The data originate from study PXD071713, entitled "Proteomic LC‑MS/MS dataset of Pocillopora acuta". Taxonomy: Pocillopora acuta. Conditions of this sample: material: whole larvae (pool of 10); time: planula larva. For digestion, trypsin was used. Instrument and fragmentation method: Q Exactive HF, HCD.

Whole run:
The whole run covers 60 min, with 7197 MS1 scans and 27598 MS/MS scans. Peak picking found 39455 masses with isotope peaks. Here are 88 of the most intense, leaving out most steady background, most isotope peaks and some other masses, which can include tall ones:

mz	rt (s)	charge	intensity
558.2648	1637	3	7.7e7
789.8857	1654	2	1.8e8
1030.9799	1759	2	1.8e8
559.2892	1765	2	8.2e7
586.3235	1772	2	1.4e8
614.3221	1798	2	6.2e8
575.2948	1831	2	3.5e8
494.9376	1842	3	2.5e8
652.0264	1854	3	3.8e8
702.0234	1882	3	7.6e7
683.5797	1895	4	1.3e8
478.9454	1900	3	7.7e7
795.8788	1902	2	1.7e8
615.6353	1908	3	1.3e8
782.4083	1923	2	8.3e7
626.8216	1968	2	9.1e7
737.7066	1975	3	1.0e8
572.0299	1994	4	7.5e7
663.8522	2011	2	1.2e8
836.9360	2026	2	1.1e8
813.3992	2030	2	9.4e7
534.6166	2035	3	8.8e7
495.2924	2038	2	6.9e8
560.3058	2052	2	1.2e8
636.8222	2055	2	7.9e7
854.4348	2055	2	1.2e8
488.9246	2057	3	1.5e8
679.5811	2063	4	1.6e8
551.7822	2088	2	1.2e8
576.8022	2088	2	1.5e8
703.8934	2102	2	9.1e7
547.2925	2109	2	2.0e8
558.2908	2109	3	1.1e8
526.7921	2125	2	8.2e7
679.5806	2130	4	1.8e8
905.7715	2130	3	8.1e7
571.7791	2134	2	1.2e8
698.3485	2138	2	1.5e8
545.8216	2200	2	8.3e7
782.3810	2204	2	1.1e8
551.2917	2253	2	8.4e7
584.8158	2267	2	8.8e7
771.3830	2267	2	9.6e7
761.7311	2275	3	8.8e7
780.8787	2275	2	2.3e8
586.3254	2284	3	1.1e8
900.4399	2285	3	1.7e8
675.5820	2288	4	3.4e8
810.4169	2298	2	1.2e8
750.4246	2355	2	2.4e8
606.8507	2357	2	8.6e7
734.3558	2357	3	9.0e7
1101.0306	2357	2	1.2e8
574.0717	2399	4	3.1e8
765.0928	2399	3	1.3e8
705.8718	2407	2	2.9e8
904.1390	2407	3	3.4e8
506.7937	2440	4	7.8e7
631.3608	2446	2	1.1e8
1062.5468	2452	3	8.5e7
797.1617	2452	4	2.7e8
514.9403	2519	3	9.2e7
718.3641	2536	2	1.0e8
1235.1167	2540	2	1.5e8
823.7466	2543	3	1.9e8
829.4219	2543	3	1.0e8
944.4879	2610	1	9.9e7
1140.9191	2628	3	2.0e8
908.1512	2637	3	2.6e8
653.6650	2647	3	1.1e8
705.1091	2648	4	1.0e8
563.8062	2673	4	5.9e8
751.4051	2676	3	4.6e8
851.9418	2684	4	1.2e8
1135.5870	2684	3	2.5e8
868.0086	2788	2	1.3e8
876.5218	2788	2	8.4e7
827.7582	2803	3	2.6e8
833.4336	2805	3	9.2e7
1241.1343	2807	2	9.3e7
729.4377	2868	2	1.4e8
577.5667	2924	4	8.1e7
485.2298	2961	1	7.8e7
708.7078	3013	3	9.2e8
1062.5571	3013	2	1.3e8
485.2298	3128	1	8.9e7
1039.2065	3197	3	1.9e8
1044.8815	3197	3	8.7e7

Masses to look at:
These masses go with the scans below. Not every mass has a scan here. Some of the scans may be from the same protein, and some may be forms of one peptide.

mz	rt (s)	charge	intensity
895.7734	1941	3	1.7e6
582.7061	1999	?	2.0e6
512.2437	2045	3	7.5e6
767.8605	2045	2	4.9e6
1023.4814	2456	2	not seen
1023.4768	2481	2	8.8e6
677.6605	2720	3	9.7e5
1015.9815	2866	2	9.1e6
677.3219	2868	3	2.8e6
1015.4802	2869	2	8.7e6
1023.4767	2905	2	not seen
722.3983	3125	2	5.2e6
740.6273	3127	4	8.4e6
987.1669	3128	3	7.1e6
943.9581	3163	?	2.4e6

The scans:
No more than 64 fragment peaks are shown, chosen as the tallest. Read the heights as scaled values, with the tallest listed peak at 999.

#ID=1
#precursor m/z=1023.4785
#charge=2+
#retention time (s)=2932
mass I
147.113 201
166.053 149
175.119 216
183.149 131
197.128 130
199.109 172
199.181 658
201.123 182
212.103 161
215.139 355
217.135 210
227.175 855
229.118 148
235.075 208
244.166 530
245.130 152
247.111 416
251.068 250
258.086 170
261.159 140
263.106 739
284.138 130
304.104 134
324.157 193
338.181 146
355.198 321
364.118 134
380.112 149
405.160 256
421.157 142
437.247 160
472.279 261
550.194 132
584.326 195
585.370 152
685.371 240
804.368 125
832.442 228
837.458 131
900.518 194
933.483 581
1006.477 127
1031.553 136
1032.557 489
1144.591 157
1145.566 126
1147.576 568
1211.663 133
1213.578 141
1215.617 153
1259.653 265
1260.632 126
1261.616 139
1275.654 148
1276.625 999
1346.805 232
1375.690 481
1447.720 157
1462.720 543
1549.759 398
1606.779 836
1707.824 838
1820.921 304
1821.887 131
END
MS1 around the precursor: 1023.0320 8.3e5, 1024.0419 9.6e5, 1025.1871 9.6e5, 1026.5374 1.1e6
Ions assigned: y2 244.166, y3-H2O 355.198, y11 1259.653, y4 472.279, b2 235.075, y1 147.113, y8 900.518, y5 585.370, y9 1031.553, b3 364.118
Candidate: SM(ox)EYM(ox)IDLMSDIIVEPK
Assignment confidence: 85%
Other candidates: SM(ox)EYMIDLM(ox)SDIIVEPK 5%

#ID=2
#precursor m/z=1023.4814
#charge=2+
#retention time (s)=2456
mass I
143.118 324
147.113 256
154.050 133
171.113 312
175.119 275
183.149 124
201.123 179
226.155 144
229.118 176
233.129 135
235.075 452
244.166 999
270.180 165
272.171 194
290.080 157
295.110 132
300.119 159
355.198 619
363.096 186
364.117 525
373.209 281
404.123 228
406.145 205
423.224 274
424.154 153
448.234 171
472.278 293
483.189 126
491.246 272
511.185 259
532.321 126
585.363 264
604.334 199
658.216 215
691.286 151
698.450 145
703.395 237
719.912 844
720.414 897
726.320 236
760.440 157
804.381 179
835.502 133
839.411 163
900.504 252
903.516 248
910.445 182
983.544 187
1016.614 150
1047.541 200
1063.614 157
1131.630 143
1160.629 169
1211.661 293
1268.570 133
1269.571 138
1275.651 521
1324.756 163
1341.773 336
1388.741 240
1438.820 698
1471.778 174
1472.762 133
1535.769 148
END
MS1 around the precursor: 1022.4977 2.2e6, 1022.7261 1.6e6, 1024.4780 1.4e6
Same precursor as scan 1, but 8 min earlier. A modification may sit on another residue here, which would move the fragments between the two sites. Recurring here: scan 1's b2, b3, y1, y2, y4, y5 and y8.
Ions assigned: y2 244.166, y3-H2O 355.198, b3 364.117, y11 1275.651, b2 235.075, y4 472.278, y11-CH4SO 1211.661, y3 373.209, y5 585.363, y1 147.113, y8 900.504, y12 1388.741, b5 658.216, internal-EYM-H2O 406.145, y9 1047.541, y9-CH4SO 983.544, y10 1160.629, b3-CH4SO 300.119, internal-EYM 424.154, y6 698.450, y2-H2O 226.155
Candidate: SM(ox)EYMIDLM(ox)SDIIVEPK
Assignment confidence: 90%
Other candidates: SMEYM(ox)IDLM(ox)SDIIVEPK 5%

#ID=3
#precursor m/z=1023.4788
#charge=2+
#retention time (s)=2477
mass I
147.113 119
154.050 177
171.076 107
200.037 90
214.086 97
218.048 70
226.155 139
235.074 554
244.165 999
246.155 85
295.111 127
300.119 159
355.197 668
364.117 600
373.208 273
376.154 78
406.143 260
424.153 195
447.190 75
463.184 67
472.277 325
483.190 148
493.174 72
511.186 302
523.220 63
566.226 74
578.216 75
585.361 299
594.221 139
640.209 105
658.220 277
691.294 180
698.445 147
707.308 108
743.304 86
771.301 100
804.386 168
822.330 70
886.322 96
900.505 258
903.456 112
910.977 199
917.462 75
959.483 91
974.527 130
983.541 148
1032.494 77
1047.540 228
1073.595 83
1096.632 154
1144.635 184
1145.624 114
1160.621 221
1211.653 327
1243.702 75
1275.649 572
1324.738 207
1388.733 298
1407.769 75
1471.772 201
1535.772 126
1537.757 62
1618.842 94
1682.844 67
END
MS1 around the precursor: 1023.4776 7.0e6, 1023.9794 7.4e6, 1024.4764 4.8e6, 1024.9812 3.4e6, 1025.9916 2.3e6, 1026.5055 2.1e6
Same precursor as scan 1, but 8 min earlier. A modification may sit on another residue here, which would move the fragments between the two sites. Shared peaks include that scan's b2, b3, y1, y2, y4, y5 and y8.
Ions assigned: y2 244.165, y3-H2O 355.197, b3 364.117, y11 1275.649, b2 235.074, y11-CH4SO 1211.653, y4 472.277, y5 585.361, y12 1388.733, b5 658.220, y3 373.208, internal-EYM-H2O 406.143, y8 900.505, y9 1047.540, y10 1160.621, y12-CH4SO 1324.738, internal-EYM 424.153, b3-CH4SO 300.119, y9-CH4SO 983.541, y6 698.445, y2-H2O 226.155, b5-CH4SO 594.221, internal-YM 295.111, y1 147.113, b6-CH4SO 707.308, b2-CH4SO 171.076, b5-H2O 640.209, b6 771.301, y14-CH4SO 1618.842, internal-DLM(ox) 376.154, b7-CH4SO 822.330, b4-CH4SO 463.184, y14 1682.844, internal-YMID 523.220
Candidate: SM(ox)EYMIDLM(ox)SDIIVEPK
Assignment confidence: 95%

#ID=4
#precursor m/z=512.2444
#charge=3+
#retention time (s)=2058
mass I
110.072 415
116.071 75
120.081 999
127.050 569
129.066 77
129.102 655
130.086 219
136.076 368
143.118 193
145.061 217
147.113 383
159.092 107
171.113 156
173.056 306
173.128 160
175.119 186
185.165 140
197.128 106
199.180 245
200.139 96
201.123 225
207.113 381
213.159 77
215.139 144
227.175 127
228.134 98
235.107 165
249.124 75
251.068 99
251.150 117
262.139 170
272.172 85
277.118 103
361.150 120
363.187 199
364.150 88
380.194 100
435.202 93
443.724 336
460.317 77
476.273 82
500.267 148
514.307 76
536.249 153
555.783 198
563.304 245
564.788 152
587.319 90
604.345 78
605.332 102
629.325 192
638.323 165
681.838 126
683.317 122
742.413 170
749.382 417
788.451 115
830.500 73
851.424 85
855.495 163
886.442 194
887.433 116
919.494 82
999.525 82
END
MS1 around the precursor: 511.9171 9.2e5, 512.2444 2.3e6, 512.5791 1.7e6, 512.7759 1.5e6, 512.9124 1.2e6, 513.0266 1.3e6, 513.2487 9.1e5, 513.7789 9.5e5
Ions assigned: imm F 120.081, y1-H2O 129.102, y6 749.382, imm H 110.072, y1 147.113, internal-SF-CO 207.113, y7++ 443.724, b2 173.056, y5 563.304, internal-SI 201.123, y1-NH3 130.086, a2 145.061, y3 363.187, y9-H2O++ 555.783, y7 886.442, y2 262.139, internal-SF 235.107, y10++ 638.323, internal-SI-CO 173.128, y9++ 564.788, y8++ 500.267, internal-IT 215.139, y11++ 681.838, internal-LH 251.150, imm W 159.092, internal-IT-H2O 197.128, internal-FE 277.118, internal-ELH 380.194, internal-SFE 364.150, y4 476.273, y8 999.525, internal-FE-CO 249.124
Candidate: GDSFELHWSITDK
Assignment confidence: 99%

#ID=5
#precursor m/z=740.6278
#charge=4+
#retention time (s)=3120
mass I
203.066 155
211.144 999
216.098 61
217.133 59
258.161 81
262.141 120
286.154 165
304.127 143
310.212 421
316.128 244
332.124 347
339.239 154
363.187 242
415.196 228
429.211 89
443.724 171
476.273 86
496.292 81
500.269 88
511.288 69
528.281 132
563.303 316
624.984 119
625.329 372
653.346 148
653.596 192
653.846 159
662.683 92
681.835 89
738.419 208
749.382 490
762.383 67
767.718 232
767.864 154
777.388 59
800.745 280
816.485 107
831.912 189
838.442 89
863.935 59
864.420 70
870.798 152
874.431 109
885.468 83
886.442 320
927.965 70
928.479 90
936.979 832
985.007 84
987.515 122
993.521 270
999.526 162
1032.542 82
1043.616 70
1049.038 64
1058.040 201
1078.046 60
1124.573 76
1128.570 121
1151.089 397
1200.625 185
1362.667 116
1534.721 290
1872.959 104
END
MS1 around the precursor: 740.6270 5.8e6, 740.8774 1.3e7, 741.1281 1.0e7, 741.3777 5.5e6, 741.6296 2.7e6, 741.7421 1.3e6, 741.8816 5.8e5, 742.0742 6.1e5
Against scan 4, the neutral mass is about 1424.77 Da heavier. Shared peaks include scan 4's y4, y5, y6, y7, y7++, y8, y8++ and y11++.
Ions assigned: internal-PL 211.144, y16++ 936.979, y6 749.382, internal-PLV 310.212, y19++ 1151.089, b3-H2O 332.124, y7 886.442, y5 563.303, y13 1534.721, y20+++ 800.745, y17++ 993.521, internal-WE 316.128, y3 363.187, y19+++ 767.718, internal-VWE 415.196, internal-PLVWEL 738.419, y18++ 1058.040, y22++++ isotope 653.596, y14++ 831.912, y20++ 1200.625, y7++ 443.724, internal-VW 286.154, y8 999.526, y22++++ 2nd isotope 653.846, b2 203.066, internal-PLK 339.239, y13++ 767.864, y22+++ 870.798, y22++++ 653.346, internal-LVWE 528.281, y9 1128.570, y2 262.141, y16+++ 624.984, y11 1362.667, y16 1872.959, y17+++ 662.683, internal-WEL 429.211, y11++ 681.835, y21+++ 838.442, y8++ 500.269, y4 476.273, y17-NH3++ 985.007, internal-PLVW 496.292, internal-VW-CO 258.161, y16-H2O++ 927.965, internal-PLKGD 511.288, y18-H2O++ 1049.038
Candidate: DSFPLVWELPLKGDSFELHWSITDK
Assignment confidence: 99%

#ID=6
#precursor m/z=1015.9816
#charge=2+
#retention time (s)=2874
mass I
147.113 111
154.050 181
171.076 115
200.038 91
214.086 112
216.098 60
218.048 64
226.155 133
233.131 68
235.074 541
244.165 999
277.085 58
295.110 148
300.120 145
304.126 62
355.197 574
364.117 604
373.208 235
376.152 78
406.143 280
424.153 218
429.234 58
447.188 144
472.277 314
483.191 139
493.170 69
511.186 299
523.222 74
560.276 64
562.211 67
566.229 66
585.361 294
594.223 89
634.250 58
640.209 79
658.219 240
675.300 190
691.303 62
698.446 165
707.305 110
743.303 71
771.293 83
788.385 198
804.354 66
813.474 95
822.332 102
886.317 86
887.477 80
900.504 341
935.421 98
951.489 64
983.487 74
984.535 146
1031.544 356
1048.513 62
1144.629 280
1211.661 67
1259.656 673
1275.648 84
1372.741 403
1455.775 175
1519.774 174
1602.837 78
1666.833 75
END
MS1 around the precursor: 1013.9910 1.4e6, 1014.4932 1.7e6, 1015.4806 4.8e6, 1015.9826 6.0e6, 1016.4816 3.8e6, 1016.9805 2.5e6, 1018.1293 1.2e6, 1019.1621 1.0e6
Ions assigned: y2 244.165, y11 1259.656, b3 364.117, y3-H2O 355.197, b2 235.074, y12 1372.741, y9 1031.544, y8 900.504, y4 472.277, y5 585.361, internal-EYM-H2O 406.143, y10 1144.629, b5 658.219, y3 373.208, internal-EYM 424.153, y6 698.446, internal-YM 295.110, b3-CH4SO 300.120, internal-DLMS 447.188, y2-H2O 226.155, b2-CH4SO 171.076, y1 147.113, b6-CH4SO 707.305, b7-CH4SO 822.332, b8-CH4SO 935.421, y7 813.474, b5-CH4SO 594.223, b5-H2O 640.209, y14 1666.833, parent-CH4SO++ 983.487, internal-YMID 523.222, internal-M(ox)E 277.085, internal-SDII 429.234
Candidate: SM(ox)EYMIDLMSDIIVEPK isolated at M+1
Assignment confidence: 95%

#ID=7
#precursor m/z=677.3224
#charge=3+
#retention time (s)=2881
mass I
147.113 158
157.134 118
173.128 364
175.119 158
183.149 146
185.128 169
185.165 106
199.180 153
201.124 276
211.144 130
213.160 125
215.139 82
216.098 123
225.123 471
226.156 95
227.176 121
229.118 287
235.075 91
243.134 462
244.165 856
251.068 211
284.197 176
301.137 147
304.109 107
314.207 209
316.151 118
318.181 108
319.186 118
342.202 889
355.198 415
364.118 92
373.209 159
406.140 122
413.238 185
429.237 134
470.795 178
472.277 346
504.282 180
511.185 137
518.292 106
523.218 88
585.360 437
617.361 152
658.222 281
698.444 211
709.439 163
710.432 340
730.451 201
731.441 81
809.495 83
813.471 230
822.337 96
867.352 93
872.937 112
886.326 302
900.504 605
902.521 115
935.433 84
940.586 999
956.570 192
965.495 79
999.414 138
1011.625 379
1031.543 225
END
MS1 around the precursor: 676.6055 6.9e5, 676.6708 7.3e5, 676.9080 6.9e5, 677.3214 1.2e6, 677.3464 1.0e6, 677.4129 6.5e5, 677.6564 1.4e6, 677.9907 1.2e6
Against scan 1, the neutral mass is about 16.00 Da lighter. The peaks in common include that scan's b2, b3, y1, y2, y4, y5, y8 and y9.
Ions assigned: internal-IDL 342.202, y2 244.165, y8 900.504, y5 585.360, y3-H2O 355.198, y4 472.277, b7 886.326, b5 658.222, y7 813.471, y9 1031.543, y6 698.444, y3 373.209, y1 147.113, b8 999.414, internal-SDII 429.237, internal-SDI 316.151, b7-CH4SO 822.337, y2-H2O 226.156, b3 364.118, b2 235.075
Candidate: SM(ox)EYMIDLMSDIIVEPK
Assignment confidence: 85%
Other candidates: SMEYM(ox)IDLMSDIIVEPK 10%

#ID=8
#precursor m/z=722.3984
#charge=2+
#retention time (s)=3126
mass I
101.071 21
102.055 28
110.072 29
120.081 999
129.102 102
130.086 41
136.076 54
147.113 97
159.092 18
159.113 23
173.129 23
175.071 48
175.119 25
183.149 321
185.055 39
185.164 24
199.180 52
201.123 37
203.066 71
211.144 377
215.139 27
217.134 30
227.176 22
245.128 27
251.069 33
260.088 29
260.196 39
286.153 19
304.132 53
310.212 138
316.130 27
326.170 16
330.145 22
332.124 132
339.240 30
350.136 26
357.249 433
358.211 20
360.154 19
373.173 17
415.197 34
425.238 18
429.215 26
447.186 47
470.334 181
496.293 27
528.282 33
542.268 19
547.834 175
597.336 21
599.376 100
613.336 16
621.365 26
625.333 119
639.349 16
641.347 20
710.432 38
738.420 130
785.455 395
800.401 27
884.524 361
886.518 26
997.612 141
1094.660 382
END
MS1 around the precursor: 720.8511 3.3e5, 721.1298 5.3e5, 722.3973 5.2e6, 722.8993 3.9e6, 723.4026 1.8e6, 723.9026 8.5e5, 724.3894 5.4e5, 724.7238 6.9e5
Ions assigned: imm F 120.081, y3 357.249, y6 785.455, y9 1094.660, internal-PL 211.144, y7 884.524, internal-PL-CO 183.149, y4 470.334, y9++ 547.834, y8 997.612, internal-PLV 310.212, b3-H2O 332.124, internal-PLVWEL 738.420, internal-PLVWE 625.333, y1-H2O 129.102, y5 599.376, y1 147.113, b2 203.066, a2 175.071, b4 447.186, y1-NH3 130.086, b2-H2O 185.055, y2 260.196, internal-VWE 415.197, internal-LVWE 528.282, internal-FP-CO 217.134, y3-H2O 339.240, imm E 102.055, internal-PLVW 496.293, internal-WE 316.130, internal-FP 245.128, y10++ 621.365, b3 350.136, internal-WEL 429.215, internal-FPL 358.211, internal-VW 286.153, imm W 159.092
Candidate: DSFPLVWELPLK
Assignment confidence: 99%

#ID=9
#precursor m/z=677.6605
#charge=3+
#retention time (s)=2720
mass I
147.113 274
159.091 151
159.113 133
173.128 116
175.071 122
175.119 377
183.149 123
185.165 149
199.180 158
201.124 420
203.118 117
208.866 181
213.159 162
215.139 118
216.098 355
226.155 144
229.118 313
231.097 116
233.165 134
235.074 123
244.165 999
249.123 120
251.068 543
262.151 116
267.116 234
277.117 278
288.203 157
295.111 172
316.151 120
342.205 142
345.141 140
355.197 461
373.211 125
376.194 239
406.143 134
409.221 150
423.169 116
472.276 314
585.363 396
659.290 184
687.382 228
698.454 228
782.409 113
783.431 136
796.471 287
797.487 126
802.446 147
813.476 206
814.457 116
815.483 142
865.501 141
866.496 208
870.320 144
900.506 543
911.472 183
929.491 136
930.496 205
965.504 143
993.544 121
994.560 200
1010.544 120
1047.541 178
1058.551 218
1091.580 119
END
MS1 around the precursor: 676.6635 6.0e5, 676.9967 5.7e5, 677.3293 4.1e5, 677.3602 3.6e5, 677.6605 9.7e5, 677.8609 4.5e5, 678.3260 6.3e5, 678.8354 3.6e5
Ions assigned: y2 244.165, y8 900.506, y3-H2O 355.197, y5 585.363, y4 472.276, y1 147.113, y6 698.454, y7 813.476, y9 1047.541, y2-H2O 226.155, internal-IDL 342.205, y3 373.211, internal-SDI 316.151
Candidate: SMEYMIDLM(ox)SDIIVEPK isolated at M+1
Assignment confidence: 60%
Other candidates: SM(ox)EYMIDLMSDIIVEPK isolated at M+1 35%

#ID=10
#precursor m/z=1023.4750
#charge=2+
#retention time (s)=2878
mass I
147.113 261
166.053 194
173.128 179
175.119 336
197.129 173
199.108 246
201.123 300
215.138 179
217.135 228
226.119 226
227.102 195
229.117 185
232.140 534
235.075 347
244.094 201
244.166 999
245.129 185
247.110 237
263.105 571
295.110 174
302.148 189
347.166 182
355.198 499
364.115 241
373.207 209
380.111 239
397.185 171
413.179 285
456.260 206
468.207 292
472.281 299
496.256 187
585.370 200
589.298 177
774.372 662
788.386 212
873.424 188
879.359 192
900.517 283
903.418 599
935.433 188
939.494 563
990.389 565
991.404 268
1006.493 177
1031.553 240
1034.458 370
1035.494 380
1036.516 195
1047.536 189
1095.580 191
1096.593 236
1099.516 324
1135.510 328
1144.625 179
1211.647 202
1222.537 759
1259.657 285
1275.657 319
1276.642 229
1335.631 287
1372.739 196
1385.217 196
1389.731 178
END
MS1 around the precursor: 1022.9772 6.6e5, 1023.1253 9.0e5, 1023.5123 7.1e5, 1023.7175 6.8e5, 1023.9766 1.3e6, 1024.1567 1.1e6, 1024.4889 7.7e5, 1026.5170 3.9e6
Same precursor as scan 1. The peaks in common include scan 1's b3, y1, y2, y4, y5, y8, y9 and y11.
Ions assigned: y2 244.166, y3-H2O 355.198, b2 235.075, y4 472.281, y11 1259.657, y8 900.517, y1 147.113, b3 364.115, y9 1031.553, y3 373.207, y5 585.370, y12 1372.739, y10 1144.625
Candidate: SM(ox)EYM(ox)IDLMSDIIVEPK
Assignment confidence: 99%

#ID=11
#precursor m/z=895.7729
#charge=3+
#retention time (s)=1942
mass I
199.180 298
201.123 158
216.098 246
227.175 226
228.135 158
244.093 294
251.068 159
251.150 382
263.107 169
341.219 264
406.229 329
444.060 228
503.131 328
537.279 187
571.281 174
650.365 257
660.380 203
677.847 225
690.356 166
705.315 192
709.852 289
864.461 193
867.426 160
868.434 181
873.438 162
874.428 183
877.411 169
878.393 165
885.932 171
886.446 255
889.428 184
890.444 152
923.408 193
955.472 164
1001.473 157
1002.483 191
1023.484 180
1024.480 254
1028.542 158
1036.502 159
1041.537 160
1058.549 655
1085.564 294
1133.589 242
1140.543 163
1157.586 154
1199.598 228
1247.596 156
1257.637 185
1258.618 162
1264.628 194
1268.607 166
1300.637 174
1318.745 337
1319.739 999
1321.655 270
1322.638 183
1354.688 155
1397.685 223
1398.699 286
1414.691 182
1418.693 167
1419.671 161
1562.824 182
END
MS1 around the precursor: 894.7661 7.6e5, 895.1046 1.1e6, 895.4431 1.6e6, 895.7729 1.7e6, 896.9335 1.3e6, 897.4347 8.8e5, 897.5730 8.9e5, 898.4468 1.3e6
Ions assigned: b2 251.150, y11++ 709.852, y11-CH4SO++ 677.847, b8 864.461, y10-CH4SO 1257.637, y11 1418.693, b6-H2O 690.356, y11-CH4SO 1354.688
Candidate: LHENTIGVVTN(deam)SPPYDFHM(ox)LNLR isolated at M+1
Assignment confidence: 45%
Other candidates: LHENTIGVVTNSPPYDFHM(ox)LNLR isolated at M+2 10%

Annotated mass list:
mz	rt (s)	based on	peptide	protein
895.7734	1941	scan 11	LHENTIGVVTN(deam)SPPYDFHM(ox)LNLR isolated at M+1 (only a guess)	a variant or close relative of Choloylglycine hydrolase/NAAA C-terminal domain-containing protein (A0AAU9XLW7), if the peptide is right
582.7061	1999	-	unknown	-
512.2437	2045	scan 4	GDSFELHWSITDK	a variant or close relative of Choloylglycine hydrolase/NAAA C-terminal domain-containing protein (A0AAU9XLW7)
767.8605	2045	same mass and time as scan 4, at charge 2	GDSFELHWSITDK	a variant or close relative of Choloylglycine hydrolase/NAAA C-terminal domain-containing protein (A0AAU9XLW7)
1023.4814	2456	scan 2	SM(ox)EYMIDLM(ox)SDIIVEPK (site uncertain)	a variant or close relative of Choloylglycine hydrolase/NAAA C-terminal domain-containing protein (A0AAU9XLW7)
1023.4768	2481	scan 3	SM(ox)EYMIDLM(ox)SDIIVEPK	a variant or close relative of Choloylglycine hydrolase/NAAA C-terminal domain-containing protein (A0AAU9XLW7)
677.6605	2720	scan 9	SMEYMIDLM(ox)SDIIVEPK isolated at M+1 (site uncertain)	a variant or close relative of Choloylglycine hydrolase/NAAA C-terminal domain-containing protein (A0AAU9XLW7)
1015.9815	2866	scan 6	SM(ox)EYMIDLMSDIIVEPK isolated at M+1	a variant or close relative of Choloylglycine hydrolase/NAAA C-terminal domain-containing protein (A0AAU9XLW7)
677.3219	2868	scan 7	SM(ox)EYMIDLMSDIIVEPK (site uncertain)	a variant or close relative of Choloylglycine hydrolase/NAAA C-terminal domain-containing protein (A0AAU9XLW7)
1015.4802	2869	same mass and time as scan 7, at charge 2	SM(ox)EYMIDLMSDIIVEPK (site uncertain)	a variant or close relative of Choloylglycine hydrolase/NAAA C-terminal domain-containing protein (A0AAU9XLW7)
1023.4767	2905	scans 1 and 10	SM(ox)EYM(ox)IDLMSDIIVEPK	a variant or close relative of Choloylglycine hydrolase/NAAA C-terminal domain-containing protein (A0AAU9XLW7)
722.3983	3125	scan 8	DSFPLVWELPLK	a variant or close relative of Choloylglycine hydrolase/NAAA C-terminal domain-containing protein (A0AAU9XLW7)
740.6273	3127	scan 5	DSFPLVWELPLKGDSFELHWSITDK	a variant or close relative of Choloylglycine hydrolase/NAAA C-terminal domain-containing protein (A0AAU9XLW7)
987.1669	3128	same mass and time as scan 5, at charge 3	DSFPLVWELPLKGDSFELHWSITDK	a variant or close relative of Choloylglycine hydrolase/NAAA C-terminal domain-containing protein (A0AAU9XLW7)
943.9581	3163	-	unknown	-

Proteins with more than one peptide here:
- Scans 1, 2, 3, 4, 5, 6, 7, 8, 9 and 10: 4 peptides of Choloylglycine hydrolase/NAAA C-terminal domain-containing protein (PMEA_00025238, A0AAU9XLW7, Pocillopora meandrina) or of its close relatives. Scan 11 may belong here too.